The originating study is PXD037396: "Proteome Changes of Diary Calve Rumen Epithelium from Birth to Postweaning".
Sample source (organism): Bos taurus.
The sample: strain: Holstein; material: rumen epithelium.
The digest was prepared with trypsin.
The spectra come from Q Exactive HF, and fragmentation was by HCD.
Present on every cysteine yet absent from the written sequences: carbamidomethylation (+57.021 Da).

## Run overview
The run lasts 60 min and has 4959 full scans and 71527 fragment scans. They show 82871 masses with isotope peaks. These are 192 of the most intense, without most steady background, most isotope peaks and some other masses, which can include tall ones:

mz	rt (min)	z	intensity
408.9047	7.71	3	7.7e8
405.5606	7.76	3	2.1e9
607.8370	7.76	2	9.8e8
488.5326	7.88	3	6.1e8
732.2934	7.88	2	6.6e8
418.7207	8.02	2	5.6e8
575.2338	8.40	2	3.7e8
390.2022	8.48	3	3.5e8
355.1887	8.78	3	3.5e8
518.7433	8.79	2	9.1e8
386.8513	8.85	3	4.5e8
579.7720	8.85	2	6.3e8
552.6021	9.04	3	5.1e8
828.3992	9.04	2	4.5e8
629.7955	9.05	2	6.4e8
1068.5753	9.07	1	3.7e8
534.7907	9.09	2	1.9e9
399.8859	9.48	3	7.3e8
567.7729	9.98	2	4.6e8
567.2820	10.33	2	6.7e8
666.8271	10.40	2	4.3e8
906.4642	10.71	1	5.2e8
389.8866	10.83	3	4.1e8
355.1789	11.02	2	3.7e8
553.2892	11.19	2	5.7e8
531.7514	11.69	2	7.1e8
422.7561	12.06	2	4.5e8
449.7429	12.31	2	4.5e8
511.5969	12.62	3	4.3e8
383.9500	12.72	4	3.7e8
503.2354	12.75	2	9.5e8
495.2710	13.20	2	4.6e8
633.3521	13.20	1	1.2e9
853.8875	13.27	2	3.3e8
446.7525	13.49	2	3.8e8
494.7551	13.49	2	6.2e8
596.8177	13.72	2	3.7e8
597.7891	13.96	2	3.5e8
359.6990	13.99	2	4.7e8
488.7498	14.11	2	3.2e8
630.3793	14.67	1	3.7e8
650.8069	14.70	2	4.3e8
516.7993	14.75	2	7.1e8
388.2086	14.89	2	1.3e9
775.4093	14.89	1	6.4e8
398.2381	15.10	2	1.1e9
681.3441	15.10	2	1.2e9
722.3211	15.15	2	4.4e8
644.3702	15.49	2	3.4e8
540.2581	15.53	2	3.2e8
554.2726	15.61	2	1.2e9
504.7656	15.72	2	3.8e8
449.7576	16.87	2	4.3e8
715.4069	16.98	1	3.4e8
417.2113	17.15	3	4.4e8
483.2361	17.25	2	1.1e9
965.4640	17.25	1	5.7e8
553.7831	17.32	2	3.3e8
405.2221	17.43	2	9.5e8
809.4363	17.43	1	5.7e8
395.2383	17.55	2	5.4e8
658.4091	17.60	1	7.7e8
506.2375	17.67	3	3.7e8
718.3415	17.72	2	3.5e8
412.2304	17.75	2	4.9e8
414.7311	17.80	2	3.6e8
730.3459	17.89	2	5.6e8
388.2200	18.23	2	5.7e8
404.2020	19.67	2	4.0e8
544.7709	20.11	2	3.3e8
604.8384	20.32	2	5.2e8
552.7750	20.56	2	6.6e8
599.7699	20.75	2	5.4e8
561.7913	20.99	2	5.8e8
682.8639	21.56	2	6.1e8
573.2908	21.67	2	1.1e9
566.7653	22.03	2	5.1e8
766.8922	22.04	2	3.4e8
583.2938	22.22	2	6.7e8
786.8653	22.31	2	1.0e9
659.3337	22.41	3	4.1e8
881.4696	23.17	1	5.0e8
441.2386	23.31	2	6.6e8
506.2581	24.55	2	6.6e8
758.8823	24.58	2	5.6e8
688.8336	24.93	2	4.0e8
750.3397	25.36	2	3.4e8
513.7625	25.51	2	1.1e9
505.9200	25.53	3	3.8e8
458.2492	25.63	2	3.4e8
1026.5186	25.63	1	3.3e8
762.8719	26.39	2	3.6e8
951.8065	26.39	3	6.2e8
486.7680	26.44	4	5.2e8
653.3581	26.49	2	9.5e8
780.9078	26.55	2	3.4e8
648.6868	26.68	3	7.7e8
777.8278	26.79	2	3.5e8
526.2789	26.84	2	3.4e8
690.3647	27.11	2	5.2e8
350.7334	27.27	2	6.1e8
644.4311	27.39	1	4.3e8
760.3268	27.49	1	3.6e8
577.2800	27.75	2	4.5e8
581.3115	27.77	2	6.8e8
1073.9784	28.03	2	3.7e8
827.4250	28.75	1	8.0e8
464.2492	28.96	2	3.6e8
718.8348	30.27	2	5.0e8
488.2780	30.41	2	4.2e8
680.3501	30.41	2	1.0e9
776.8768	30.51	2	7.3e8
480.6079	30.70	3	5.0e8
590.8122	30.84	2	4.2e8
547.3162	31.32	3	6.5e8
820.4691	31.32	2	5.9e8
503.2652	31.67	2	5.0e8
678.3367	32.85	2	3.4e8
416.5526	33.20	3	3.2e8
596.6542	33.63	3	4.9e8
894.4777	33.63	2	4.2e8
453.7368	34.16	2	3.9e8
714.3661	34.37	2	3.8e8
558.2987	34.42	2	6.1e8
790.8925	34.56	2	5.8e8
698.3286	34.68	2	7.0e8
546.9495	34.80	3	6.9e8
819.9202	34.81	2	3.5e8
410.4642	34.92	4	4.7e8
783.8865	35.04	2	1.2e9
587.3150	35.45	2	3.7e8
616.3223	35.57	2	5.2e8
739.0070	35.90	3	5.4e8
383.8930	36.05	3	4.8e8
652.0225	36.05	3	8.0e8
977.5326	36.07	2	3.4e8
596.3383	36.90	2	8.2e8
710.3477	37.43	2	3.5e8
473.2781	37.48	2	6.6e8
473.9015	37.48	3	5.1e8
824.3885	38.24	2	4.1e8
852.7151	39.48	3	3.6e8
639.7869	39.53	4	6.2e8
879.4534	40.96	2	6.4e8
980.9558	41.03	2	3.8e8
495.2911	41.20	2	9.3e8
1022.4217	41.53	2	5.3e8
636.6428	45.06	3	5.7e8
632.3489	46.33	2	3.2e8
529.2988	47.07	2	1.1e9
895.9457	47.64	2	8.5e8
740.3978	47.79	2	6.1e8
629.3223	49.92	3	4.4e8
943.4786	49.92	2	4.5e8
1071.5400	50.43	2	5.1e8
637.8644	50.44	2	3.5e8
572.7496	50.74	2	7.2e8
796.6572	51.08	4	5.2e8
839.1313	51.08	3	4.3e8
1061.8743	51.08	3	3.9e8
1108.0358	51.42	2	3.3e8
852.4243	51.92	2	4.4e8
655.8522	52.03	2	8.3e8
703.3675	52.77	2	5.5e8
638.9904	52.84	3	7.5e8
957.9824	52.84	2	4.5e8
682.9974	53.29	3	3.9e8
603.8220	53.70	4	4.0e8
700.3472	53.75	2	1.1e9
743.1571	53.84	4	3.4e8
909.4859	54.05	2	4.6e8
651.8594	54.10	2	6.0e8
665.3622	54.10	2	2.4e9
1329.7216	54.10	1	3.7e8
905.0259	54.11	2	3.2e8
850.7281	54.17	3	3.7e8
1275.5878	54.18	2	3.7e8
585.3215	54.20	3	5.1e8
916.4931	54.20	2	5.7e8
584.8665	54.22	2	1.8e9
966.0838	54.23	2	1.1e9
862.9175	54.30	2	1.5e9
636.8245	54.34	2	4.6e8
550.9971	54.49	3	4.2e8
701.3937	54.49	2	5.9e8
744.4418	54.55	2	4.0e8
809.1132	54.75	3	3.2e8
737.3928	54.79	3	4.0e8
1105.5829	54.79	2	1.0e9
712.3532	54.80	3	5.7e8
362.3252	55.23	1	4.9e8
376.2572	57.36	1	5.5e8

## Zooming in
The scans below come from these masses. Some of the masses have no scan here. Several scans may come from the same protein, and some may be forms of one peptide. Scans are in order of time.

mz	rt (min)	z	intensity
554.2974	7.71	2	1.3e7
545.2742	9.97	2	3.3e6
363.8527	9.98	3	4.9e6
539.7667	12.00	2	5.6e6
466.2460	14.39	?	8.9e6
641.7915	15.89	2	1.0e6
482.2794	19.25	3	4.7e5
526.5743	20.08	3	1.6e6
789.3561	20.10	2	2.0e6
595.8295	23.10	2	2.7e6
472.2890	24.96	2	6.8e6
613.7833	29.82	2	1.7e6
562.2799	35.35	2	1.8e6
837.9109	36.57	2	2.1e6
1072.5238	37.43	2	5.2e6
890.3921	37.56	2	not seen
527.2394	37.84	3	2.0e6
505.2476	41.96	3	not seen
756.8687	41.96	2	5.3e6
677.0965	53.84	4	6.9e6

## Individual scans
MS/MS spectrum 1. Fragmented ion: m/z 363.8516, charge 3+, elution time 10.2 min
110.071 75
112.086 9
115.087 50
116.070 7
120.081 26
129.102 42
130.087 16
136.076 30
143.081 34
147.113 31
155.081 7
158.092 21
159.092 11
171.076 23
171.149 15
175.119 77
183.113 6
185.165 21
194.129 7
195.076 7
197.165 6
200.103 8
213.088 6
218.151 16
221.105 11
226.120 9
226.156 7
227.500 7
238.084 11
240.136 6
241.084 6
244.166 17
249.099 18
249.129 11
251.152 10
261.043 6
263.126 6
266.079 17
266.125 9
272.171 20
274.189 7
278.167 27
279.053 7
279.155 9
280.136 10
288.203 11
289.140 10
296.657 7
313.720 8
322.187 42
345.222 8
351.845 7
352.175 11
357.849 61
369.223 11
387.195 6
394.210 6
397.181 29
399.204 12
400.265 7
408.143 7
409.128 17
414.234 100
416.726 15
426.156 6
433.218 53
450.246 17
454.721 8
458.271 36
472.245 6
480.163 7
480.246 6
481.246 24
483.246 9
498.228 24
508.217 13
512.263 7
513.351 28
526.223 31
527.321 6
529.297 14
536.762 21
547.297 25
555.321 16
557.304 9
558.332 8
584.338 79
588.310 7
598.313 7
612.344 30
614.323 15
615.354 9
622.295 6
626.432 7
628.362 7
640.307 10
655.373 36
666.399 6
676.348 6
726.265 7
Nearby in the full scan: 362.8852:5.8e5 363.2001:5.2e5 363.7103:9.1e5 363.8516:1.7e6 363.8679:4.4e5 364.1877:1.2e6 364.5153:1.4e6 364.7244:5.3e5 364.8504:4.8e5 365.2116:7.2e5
Fragment ions:
175.119: y1
322.187: y2
450.246: y3
547.297: y4
676.348: y5
226.120: y5^3
416.726: y6^2
481.246: y7^2
640.307: b5
158.092: y1-NH3
433.218: y3-NH3
472.245: y7-H2O^2
241.084: b2-NH3
397.181: b3-NH3
526.223: b4-NH3
263.126: b4-H2O^2
622.295: b5-H2O
357.849: precursor-H2O^3
112.086: imm. R-NH3
120.081: imm. F
ID: QEREPQFR - 0.99
From: Trichohyalin (TCHH, A0A3Q1LZM5)

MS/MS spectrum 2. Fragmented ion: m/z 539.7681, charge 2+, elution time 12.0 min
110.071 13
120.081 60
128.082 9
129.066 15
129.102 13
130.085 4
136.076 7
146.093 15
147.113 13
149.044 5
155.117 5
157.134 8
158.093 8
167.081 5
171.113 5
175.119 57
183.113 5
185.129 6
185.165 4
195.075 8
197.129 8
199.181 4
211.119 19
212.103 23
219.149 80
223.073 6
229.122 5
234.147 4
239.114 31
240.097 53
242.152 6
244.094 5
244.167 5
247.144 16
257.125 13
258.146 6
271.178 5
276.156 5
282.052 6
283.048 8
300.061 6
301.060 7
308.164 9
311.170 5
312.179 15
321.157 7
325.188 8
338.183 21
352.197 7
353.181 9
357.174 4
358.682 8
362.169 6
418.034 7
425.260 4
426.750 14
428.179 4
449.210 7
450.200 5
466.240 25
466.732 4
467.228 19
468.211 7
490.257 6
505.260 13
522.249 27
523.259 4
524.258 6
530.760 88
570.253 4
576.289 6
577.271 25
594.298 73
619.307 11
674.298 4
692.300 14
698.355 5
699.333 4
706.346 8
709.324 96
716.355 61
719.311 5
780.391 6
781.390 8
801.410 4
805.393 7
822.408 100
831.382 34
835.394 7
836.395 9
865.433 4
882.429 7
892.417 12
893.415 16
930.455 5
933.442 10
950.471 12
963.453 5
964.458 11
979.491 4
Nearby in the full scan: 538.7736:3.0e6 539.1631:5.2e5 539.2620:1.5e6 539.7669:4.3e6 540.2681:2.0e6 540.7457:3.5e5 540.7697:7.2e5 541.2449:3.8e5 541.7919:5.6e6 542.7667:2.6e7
Fragment ions:
175.119: y1
338.183: y2
466.240: y3
594.298: y4
709.324: y5
822.408: y6
950.471: y7
257.125: b2
158.093: y1-NH3
321.157: y2-NH3
449.210: y3-NH3
576.289: y4-H2O
577.271: y4-NH3
692.300: y5-NH3
805.393: y6-NH3
933.442: y7-NH3
466.732: y7-H2O^2
239.114: b2-H2O
240.097: b2-NH3
352.197: b3-H2O
353.181: b3-NH3
467.228: b4-H2O
468.211: b4-NH3
530.760: precursor-H2O^2
242.152: internal-QL
244.094: internal-DQ
357.174: internal-QLD
136.076: imm. Y
ID: QQLDQQYR - 0.99
From: Trichohyalin (TCHH, A0A3Q1LZM5)

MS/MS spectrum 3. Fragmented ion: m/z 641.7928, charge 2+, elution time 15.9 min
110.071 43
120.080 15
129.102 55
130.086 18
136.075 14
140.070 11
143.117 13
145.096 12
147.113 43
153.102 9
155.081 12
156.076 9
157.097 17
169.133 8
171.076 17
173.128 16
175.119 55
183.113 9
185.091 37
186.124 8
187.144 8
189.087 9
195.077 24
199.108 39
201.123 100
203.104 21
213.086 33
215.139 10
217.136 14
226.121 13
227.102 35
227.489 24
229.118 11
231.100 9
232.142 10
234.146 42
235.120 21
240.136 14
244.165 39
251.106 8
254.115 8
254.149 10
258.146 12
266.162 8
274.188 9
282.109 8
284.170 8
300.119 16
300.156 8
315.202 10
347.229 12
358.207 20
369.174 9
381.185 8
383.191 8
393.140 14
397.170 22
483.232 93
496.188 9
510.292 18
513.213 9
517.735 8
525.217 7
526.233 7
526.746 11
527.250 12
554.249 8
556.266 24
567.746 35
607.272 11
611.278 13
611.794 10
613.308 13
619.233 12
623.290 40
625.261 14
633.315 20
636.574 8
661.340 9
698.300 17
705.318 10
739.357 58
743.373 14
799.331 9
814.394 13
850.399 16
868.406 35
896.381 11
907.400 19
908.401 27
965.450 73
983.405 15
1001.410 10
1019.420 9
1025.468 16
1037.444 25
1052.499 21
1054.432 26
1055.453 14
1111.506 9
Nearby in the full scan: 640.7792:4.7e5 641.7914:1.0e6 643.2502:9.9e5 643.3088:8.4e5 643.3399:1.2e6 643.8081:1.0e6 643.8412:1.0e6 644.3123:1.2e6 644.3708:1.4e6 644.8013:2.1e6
Fragment ions:
147.113: y1
234.146: y2
347.229: y3
510.292: y4
739.357: y6
868.406: y7
965.450: y8
483.232: y8^2
1052.499: y9
526.746: y9^2
231.100: b2
129.102: y1-H2O
130.086: y1-NH3
850.399: y7-H2O
517.735: y9-H2O^2
213.086: b2-H2O
300.119: b3-H2O
397.170: b4-H2O
203.104: a2
393.140: internal-NN[Deamidated]Y
619.233: internal-PENN[Deamidated]Y
136.075: imm. Y
527.250: y9^2+i
ID: ETSPENN[Deamidated]YLSK - 0.60; else ETSPEN[Deamidated]NYLSK - 0.35
From: Transmembrane protease serine (TMPRSS11BNL, A0A3Q1MRJ0)

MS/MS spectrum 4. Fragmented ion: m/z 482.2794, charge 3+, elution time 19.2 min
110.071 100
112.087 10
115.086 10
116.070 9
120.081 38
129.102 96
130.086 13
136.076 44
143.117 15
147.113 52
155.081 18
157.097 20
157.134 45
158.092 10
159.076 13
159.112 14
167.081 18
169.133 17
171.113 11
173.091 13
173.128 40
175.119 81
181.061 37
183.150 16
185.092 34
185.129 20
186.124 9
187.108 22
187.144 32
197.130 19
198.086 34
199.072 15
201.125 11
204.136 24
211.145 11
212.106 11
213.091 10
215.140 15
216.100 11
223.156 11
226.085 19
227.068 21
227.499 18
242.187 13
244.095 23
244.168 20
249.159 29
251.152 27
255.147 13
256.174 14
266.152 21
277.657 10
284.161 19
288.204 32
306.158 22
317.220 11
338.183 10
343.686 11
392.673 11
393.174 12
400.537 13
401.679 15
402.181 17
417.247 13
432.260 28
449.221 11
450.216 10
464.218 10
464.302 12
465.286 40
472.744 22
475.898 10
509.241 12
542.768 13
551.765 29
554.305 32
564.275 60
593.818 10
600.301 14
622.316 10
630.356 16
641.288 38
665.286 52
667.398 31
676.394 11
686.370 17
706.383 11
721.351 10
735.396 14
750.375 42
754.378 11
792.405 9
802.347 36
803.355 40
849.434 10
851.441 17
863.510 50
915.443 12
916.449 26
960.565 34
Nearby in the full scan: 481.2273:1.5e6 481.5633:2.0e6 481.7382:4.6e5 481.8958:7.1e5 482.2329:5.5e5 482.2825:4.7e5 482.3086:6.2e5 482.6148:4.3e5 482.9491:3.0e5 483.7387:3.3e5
Fragment ions:
175.119: y1
288.204: y2
417.247: y3
554.305: y4
277.657: y4^2
863.510: y7
432.260: y7^2
960.565: y8
242.187: b2
158.092: y1-NH3
593.818: y10-NH3^2
110.071: imm. H
112.087: imm. R-NH3
ID: LKQDPPVIHELR - 0.99
From: DnaJ homolog subfamily B member 4 (DNAJB4, Q2KIT4)

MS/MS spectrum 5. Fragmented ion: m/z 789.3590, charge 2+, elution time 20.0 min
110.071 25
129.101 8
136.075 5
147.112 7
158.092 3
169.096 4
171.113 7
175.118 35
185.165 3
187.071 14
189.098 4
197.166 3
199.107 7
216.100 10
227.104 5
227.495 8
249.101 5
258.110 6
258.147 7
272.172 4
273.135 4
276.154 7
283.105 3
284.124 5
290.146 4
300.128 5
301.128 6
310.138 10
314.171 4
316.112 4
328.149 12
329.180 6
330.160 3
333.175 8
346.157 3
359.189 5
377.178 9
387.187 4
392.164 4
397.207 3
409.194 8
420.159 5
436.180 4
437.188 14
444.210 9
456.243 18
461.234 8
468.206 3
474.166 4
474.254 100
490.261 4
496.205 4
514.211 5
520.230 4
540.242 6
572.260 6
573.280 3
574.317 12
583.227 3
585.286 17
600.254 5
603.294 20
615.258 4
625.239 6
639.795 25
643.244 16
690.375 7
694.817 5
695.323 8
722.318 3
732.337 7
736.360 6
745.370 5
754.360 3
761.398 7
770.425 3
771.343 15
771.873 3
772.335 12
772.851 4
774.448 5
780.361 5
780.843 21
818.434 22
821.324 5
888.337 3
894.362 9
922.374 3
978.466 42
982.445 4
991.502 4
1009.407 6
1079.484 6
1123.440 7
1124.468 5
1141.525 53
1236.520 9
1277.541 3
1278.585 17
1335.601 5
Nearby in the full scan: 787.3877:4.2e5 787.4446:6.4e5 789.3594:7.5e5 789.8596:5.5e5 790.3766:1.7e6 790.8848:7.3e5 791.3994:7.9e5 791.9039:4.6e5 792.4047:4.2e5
Fragment ions:
175.118: y1
290.146: y2
377.178: y3
490.261: y4
690.375: y6
818.434: y8
978.466: y9
1141.525: y10
1278.585: y11
639.795: y11^2
732.337: y13^2
300.128: b3
437.188: b4
600.254: b5
888.337: b8
158.092: y1-NH3
694.817: y12-H2O^2
283.105: b3-NH3
420.159: b4-NH3
583.227: b5-NH3
409.194: a4
780.361: precursor-H2O^2
780.843: precursor-NH3^2
216.100: internal-GAS
329.180: internal-GASL
110.071: imm. H
136.075: imm. Y
695.323: y12-H2O^2+i
ID: NGQHYCGASLISDR - 0.99
From: Transmembrane protease serine (TMPRSS11BNL, A0A3Q1MRJ0)

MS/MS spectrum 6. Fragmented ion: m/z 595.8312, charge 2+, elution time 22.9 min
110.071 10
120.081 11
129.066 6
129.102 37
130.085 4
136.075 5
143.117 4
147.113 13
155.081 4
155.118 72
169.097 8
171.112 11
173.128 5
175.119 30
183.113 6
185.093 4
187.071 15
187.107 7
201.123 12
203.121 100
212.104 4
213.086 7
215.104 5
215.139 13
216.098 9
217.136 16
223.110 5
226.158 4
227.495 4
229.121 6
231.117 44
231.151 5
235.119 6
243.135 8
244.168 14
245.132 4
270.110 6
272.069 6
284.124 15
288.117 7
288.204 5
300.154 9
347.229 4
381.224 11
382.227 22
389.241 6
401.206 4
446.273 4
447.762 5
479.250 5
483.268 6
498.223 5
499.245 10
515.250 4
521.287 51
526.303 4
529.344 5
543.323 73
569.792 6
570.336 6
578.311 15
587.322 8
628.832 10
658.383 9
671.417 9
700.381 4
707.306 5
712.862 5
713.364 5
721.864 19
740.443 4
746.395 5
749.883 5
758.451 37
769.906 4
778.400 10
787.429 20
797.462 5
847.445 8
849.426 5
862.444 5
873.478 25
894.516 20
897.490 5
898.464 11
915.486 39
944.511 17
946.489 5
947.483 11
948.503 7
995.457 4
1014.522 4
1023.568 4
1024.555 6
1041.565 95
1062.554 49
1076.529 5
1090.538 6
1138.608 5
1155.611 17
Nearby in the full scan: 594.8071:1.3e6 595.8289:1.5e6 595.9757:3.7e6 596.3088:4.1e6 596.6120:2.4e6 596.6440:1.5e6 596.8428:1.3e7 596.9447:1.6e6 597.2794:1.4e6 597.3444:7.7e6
Fragment ions:
175.119: y1
288.204: y2
529.344: y4
658.383: y5
787.429: y6
915.486: y7
1062.554: y8
898.464: y7-NH3
120.081: imm. F
ID: KFQEEQLLR - 0.90
From: Trichohyalin (TCHH, A0A3Q1LZM5)
Probable second peptide in the scan: VMLGETNPADSKPGTIR/3 at m/z 595.98, with b2 231.117, y4 446.273, y5 543.323, y6 671.417, y7 758.451, y8 873.478, y9 944.511, y10 1041.565, y11 1155.611

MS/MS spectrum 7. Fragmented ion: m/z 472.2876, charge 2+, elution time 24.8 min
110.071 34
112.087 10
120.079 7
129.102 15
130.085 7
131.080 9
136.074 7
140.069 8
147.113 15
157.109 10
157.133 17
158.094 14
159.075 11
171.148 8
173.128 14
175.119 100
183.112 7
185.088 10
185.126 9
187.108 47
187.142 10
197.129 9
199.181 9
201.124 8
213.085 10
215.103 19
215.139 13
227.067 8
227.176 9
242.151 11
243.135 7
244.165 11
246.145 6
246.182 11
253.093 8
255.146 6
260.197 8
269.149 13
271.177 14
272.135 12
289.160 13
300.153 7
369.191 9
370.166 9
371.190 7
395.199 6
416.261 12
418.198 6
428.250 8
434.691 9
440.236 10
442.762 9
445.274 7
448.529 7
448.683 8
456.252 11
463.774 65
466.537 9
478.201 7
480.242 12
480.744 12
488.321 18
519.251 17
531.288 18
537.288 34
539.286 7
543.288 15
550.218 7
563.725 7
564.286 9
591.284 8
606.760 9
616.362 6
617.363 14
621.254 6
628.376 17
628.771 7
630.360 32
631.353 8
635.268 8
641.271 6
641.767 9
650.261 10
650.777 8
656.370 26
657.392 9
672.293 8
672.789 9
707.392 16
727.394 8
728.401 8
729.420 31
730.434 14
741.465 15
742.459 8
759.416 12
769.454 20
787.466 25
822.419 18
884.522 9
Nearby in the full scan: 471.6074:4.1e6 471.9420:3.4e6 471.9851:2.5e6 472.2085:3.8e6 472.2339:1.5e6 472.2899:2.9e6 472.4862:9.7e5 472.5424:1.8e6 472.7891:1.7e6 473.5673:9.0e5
Fragment ions:
175.119: y1
488.321: y4
617.363: y5
730.434: y6
787.466: y7
456.252: b4
543.288: b5
656.370: b6
769.454: b7
157.109: y1-H2O
158.094: y1-NH3
271.177: y2-NH3
628.376: a6
741.465: a7
463.774: precursor-NH3^2
300.153: internal-GIE
112.087: imm. R-NH3
ID: RGIESILR - 0.99
From: Transmembrane protease serine (TMPRSS11BNL, A0A3Q1MRJ0)

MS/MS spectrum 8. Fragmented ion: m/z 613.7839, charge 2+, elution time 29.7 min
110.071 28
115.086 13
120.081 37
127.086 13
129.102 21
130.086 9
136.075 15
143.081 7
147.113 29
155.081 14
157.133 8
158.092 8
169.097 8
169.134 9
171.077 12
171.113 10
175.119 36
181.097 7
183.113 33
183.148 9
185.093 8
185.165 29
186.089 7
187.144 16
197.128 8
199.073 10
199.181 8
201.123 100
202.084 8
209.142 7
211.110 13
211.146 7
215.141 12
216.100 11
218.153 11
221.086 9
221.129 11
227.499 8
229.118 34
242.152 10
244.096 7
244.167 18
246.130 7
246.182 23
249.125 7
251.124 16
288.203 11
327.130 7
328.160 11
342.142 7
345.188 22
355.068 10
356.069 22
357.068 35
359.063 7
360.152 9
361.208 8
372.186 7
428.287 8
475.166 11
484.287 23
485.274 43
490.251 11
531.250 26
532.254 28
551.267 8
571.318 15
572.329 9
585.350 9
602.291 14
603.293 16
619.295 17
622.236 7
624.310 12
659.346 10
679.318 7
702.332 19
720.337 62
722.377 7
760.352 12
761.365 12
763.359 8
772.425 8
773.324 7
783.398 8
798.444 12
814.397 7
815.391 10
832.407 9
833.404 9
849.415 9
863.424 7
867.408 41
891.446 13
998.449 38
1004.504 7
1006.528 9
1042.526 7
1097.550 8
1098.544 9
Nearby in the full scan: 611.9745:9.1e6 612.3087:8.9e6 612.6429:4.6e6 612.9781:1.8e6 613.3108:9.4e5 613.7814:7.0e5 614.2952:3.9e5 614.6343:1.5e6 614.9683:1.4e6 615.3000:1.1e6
Fragment ions:
147.113: y1
246.182: y2
361.208: y3
490.251: y4
619.295: y5
720.337: y6
867.408: y7
998.449: y8
229.118: b2
129.102: y1-H2O
130.086: y1-NH3
702.332: y6-H2O
211.110: b2-H2O
201.123: a2
475.166: internal-TEED
120.081: imm. F
ID: EVMFTEEDVK - 0.99
From: Ribosomal protein S6 kinase (RPS6KA3, A0A3Q1LHD8)

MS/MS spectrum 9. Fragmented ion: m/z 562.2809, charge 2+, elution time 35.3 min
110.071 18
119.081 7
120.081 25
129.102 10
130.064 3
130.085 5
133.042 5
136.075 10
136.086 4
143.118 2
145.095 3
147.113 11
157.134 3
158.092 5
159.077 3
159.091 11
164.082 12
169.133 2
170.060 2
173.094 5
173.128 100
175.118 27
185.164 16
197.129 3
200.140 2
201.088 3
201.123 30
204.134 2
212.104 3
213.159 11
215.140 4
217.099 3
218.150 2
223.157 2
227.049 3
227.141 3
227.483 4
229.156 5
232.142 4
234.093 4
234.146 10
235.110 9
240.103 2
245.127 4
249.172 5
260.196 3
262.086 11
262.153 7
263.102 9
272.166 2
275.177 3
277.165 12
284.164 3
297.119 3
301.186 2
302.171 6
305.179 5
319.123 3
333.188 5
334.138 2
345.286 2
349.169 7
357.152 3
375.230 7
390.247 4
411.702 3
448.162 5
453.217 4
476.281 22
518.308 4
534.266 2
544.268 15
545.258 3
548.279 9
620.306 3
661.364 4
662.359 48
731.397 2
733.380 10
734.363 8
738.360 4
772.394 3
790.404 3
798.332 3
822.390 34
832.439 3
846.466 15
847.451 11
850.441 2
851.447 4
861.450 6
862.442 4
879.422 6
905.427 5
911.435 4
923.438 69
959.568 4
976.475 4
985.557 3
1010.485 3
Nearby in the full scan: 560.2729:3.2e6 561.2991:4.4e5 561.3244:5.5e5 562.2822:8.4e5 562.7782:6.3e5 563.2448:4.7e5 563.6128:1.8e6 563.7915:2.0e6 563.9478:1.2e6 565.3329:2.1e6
Fragment ions:
175.118: y1
262.153: y2
375.230: y3
476.281: y4
662.359: y5
822.390: y6
411.702: y6^2
923.438: y7
201.123: b2
302.171: b3
158.092: y1-NH3
245.127: y2-NH3
905.427: y7-H2O
453.217: y7-H2O^2
173.128: a2
197.129: internal-IT-H2O
215.140: internal-IT
262.086: internal-TC
448.162: internal-TCW
133.042: imm. C(cam)
159.091: imm. W
ID: SITCWTLSR - 0.95
From: Transportin-1 (TNPO1, Q3SYU7)

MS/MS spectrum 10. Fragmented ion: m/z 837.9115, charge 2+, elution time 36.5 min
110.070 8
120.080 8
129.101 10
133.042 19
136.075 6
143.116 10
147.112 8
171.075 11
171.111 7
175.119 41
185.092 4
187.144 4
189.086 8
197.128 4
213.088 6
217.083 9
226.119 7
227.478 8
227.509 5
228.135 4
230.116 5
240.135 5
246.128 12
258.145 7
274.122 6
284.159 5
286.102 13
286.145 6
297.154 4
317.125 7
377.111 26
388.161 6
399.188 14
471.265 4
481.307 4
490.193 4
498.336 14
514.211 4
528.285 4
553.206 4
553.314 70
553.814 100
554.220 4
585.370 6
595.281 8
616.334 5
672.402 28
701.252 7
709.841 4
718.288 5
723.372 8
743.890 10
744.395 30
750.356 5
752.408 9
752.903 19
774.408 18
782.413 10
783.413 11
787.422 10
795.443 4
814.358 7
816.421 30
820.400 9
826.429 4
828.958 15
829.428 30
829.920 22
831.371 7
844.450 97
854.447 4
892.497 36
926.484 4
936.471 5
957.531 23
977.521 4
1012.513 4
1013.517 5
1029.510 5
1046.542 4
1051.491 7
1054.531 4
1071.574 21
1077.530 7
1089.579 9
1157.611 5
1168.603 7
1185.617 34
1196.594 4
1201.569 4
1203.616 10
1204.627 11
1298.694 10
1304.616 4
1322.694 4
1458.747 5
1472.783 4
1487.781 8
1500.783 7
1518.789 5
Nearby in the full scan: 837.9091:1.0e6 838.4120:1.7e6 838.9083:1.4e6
Fragment ions:
175.119: y1
498.336: y4
585.370: y5
672.402: y6
787.422: y7
844.450: y8
957.531: y9
1071.574: y10
1185.617: y11
1298.694: y12
1458.747: y13
217.083: b2
377.111: b3
490.193: b4
718.288: b6
831.371: b7
481.307: y4-NH3
826.429: y8-H2O
1168.603: y11-NH3
701.252: b6-NH3
189.086: a2
388.161: internal-CLN
133.042: imm. C(cam)
ID: SECLNNIGDSSPLIR - 0.99
From: Transportin-1 (TNPO1, Q3SYU7)

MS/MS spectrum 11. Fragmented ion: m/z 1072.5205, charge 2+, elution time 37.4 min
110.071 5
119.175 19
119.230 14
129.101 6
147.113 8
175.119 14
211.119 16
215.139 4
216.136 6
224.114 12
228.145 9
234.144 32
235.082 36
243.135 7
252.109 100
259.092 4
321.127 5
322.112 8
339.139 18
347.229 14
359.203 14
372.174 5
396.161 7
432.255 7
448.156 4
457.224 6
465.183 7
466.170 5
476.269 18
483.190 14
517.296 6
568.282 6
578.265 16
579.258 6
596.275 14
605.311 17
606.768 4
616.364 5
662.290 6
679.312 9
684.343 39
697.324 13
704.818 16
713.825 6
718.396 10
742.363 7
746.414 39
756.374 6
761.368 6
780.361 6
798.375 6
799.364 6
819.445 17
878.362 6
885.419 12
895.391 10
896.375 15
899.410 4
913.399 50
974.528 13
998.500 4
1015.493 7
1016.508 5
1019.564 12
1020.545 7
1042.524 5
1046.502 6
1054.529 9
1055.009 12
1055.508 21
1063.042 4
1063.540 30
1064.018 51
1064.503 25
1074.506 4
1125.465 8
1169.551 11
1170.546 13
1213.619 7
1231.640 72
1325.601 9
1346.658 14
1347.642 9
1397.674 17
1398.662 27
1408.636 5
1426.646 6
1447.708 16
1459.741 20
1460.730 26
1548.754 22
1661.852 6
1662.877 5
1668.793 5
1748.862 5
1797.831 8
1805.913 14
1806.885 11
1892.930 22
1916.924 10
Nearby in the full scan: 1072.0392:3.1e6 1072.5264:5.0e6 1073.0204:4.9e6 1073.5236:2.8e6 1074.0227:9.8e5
Fragment ions:
147.113: y1
234.144: y2
347.229: y3
476.269: y4
605.311: y5
718.396: y6
819.445: y7
1019.564: y9
1231.640: y11
1346.658: y12
1447.708: y13
1548.754: y14
1661.852: y15
1748.862: y16
1805.913: y17
1892.930: y18
1015.493: y19^2
252.109: b2
339.139: b3
396.161: b4
483.190: b5
596.275: b6
697.324: b7
798.375: b8
913.399: b9
1125.465: b11
606.768: b12^2
1325.601: b13
1426.646: b14
713.825: b14^2
1668.793: b16
1797.831: b17
899.410: b17^2
129.101: y1-H2O
216.136: y2-H2O
1213.619: y11-H2O
235.082: b2-NH3
321.127: b3-H2O
322.112: b3-NH3
465.183: b5-H2O
466.170: b5-NH3
578.265: b6-H2O
579.258: b6-NH3
679.312: b7-H2O
780.361: b8-H2O
895.391: b9-H2O
896.375: b9-NH3
1408.636: b14-H2O
704.818: b14-H2O^2
761.368: b15-H2O^2
224.114: a2
568.282: a6
1064.018: precursor-NH3^2
215.139: internal-LT
243.135: internal-LE
259.092: internal-EE
372.174: internal-LEE
110.071: imm. H
ID: NHSGSLTTDPDSLTLEEISK - 0.99
From: Transmembrane protease serine (TMPRSS11BNL, A0A3Q1MRJ0)

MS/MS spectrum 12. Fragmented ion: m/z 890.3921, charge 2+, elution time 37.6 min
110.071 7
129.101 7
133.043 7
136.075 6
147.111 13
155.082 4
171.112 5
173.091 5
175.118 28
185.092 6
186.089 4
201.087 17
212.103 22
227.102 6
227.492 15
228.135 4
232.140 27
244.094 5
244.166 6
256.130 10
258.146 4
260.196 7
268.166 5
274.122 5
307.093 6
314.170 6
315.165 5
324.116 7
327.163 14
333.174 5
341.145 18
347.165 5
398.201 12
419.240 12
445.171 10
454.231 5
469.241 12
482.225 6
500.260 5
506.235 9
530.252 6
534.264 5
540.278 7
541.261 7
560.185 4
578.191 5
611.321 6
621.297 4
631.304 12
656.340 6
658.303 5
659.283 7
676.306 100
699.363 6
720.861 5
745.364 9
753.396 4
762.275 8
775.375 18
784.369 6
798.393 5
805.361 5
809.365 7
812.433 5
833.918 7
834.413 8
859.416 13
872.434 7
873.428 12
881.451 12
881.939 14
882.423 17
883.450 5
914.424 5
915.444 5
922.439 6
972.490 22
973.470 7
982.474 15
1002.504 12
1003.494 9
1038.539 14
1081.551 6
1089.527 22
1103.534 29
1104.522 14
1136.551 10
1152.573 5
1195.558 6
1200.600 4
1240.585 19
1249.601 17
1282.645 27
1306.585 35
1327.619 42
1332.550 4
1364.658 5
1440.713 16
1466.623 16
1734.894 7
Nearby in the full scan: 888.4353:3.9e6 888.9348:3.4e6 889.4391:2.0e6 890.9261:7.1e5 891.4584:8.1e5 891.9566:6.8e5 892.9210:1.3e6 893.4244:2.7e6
Fragment ions:
175.118: y1
232.140: y2
347.165: y3
676.306: y6
775.375: y7
1002.504: y9
1089.527: y10
1306.585: y12
1466.623: y13
201.087: b2
314.170: b3
658.303: y6-H2O
659.283: y6-NH3
173.091: a2
315.165: internal-SIN
445.171: internal-PTMD
133.043: imm. C(cam)
ID: EALCGCSINVPTMDGR - 0.99
From: DnaJ homolog subfamily B member 4 (DNAJB4, Q2KIT4)

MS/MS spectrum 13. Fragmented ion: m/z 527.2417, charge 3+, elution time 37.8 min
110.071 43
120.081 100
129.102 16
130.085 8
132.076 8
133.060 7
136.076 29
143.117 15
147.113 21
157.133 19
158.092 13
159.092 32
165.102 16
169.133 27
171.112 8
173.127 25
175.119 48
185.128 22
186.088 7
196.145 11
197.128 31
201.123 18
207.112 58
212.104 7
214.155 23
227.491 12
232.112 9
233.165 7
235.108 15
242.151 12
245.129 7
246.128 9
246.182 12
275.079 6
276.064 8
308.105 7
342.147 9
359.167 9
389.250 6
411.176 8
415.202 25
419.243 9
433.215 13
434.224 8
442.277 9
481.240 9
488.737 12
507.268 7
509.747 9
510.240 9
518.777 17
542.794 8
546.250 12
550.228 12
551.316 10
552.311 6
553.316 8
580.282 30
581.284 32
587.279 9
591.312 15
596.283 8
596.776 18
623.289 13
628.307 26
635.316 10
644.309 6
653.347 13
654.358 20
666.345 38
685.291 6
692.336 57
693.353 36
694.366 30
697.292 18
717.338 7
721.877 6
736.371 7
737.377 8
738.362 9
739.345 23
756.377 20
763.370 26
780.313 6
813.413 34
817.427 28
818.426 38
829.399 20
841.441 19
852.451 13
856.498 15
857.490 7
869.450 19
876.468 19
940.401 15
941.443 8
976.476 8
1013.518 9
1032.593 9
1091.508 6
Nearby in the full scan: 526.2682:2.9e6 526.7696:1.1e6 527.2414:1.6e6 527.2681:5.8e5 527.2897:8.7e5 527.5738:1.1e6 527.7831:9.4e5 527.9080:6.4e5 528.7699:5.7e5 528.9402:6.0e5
Fragment ions:
175.119: y1
419.243: y3
692.336: y6
763.370: y7
876.468: y8
1013.518: y9
507.268: y9^2
587.279: y10^2
308.105: b2
158.092: y1-NH3
628.307: y11-NH3^2
110.071: imm. H
120.081: imm. F
ID: FCVCHLATGDMLR - 0.98
From: Adenylate kinase 2, mitochondrial (AK2, P08166)

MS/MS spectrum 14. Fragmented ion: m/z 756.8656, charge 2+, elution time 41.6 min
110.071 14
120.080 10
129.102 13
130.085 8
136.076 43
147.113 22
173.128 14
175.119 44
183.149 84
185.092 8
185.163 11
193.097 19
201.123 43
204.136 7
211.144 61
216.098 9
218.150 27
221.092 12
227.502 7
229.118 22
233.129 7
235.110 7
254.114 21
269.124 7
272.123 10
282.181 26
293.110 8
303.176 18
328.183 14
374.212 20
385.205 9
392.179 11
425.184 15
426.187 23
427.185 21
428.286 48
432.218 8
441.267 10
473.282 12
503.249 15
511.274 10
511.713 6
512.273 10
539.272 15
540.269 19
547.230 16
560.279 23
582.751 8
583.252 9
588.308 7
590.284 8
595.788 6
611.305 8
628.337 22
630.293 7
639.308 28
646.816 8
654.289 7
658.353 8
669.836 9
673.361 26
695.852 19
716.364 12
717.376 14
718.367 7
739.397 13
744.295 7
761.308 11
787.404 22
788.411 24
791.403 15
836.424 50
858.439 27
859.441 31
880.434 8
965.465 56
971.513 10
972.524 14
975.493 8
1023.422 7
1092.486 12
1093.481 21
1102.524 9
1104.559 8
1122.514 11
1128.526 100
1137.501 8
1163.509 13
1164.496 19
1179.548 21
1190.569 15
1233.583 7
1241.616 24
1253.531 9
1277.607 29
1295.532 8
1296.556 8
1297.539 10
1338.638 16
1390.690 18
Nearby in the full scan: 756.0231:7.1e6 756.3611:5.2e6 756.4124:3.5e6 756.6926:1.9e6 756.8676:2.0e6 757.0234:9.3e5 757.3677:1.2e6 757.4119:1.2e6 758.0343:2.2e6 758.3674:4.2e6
Fragment ions:
175.119: y1
303.176: y2
432.218: y3
560.279: y4
673.361: y5
836.424: y6
965.465: y7
1128.526: y8
1241.616: y9
669.836: y10^2
272.123: b3
385.205: b4
254.114: b3-H2O
503.249: internal-PLYE
136.076: imm. Y
ID: SSPLYEYIQEQR - 0.99
From: Trichohyalin (TCHH, A0A3Q1LZM5)
Probable second peptide in the scan: ADRDESSPYAAMLAAQDVAQR/3 at m/z 755.69, with y3 374.212, y4 473.282, y5 588.308, y6 716.364, b7 761.308, y7 787.404, y8 858.439

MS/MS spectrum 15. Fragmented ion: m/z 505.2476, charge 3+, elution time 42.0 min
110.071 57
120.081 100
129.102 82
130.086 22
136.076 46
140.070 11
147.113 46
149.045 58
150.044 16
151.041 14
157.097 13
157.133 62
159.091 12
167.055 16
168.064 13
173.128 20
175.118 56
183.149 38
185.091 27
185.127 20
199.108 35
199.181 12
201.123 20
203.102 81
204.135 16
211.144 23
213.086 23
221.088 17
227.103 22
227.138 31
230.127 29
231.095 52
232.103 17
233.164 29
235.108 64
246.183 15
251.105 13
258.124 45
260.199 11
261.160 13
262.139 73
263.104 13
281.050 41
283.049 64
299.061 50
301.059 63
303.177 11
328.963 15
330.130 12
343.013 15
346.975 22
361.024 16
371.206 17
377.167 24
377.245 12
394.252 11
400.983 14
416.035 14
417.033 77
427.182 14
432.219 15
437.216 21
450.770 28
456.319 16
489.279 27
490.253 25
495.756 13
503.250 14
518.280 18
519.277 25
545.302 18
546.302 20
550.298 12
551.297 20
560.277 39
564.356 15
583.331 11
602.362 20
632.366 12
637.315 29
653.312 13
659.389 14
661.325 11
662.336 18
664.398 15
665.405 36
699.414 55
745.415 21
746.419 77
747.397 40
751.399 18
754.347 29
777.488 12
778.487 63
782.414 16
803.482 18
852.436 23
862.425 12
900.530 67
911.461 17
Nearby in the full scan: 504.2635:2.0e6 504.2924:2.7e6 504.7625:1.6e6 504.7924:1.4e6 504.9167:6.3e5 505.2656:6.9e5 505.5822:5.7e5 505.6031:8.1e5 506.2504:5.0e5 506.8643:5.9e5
Fragment ions:
175.118: y1
303.177: y2
432.219: y3
560.277: y4
661.325: y10-NH3^2
136.076: imm. Y
ID: SSPLYEYIQEQR with an M+1 precursor - 0.45
From: Trichohyalin (TCHH, A0A3Q1LZM5), if the peptide is right

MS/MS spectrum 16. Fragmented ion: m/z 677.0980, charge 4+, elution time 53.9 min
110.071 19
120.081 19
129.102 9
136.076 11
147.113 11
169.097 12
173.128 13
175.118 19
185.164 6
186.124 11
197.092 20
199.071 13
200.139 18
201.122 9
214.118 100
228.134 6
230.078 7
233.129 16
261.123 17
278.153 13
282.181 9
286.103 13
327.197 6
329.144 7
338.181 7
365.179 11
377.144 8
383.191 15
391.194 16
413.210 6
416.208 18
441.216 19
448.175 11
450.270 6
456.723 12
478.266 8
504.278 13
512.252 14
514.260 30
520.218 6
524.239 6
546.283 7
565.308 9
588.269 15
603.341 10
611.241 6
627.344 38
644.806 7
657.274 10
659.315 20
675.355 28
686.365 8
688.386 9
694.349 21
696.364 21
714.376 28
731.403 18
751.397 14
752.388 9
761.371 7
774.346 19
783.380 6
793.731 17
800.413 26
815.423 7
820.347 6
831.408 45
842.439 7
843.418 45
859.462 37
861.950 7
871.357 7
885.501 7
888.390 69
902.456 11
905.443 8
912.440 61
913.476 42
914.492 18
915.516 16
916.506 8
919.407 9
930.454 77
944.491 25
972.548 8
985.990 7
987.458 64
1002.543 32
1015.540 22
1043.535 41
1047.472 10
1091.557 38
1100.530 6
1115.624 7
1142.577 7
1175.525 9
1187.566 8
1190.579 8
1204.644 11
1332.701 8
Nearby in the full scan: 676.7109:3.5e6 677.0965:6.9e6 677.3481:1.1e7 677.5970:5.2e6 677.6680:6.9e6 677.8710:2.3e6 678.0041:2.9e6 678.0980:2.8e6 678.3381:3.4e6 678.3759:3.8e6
Fragment ions:
175.118: y1
565.308: y4
694.349: y5
831.408: y6
416.208: y6^2
944.491: y7
1091.557: y8
546.283: y8^2
1204.644: y9
1332.701: y10
861.950: y13^2
761.371: y17^3
793.731: y18^3
214.118: b2
985.990: y15-NH3^2
197.092: b2-NH3
186.124: a2
902.456: precursor^3
391.194: internal-YVQ
520.218: internal-PYMQ
820.347: internal-PYMQHY
110.071: imm. H
120.081: imm. F
136.076: imm. Y
ID: VNLPYMQHYVQQIFIHENYIR - 0.99
From: Transmembrane protease serine (TMPRSS11BNL, A0A3Q1MRJ0)

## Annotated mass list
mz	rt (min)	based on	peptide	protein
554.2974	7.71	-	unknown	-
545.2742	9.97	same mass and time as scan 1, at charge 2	QEREPQFR	TCHH
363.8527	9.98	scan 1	QEREPQFR	TCHH
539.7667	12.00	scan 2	QQLDQQYR	TCHH
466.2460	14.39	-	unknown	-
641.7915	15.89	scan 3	ETSPENN[Deamidated]YLSK (site uncertain)	TMPRSS11BNL
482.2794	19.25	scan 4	LKQDPPVIHELR	DNAJB4
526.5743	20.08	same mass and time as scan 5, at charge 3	NGQHYCGASLISDR	TMPRSS11BNL
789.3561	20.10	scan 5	NGQHYCGASLISDR	TMPRSS11BNL
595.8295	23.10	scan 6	KFQEEQLLR	TCHH
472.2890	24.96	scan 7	RGIESILR	TMPRSS11BNL
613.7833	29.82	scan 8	EVMFTEEDVK	RPS6KA3
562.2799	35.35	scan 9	SITCWTLSR	TNPO1
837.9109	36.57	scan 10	SECLNNIGDSSPLIR	TNPO1
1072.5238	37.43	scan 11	NHSGSLTTDPDSLTLEEISK	TMPRSS11BNL
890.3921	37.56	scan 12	EALCGCSINVPTMDGR	DNAJB4
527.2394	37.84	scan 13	FCVCHLATGDMLR	AK2
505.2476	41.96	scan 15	SSPLYEYIQEQR with an M+1 precursor (only a guess)	TCHH, if the peptide is right
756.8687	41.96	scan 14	SSPLYEYIQEQR	TCHH
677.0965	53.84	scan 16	VNLPYMQHYVQQIFIHENYIR	TMPRSS11BNL

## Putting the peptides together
- Scans 1, 2, 6 and 14: 4 peptides of Trichohyalin (TCHH, A0A3Q1LZM5). These scans cover residues 1024-1031, 1211-1219, 1304-1311 and 1398-1409 of its 1414 residues. Scan 15 may belong here too.
- Scans 3, 5, 7, 11 and 16: 5 peptides of Transmembrane protease serine (TMPRSS11BNL, A0A3Q1MRJ0). These scans cover residues 66-76, 130-137, 142-161, 205-218 and 244-264 of its 416 residues.
- Scans 4 and 12: 2 peptides of DnaJ homolog subfamily B member 4 (DNAJB4, Q2KIT4). These scans cover residues 154-165 and 260-275 of its 337 residues.
- Scans 9 and 10: 2 peptides of Transportin-1 (TNPO1, Q3SYU7). These scans cover residues 101-115 and 464-472 of its 898 residues.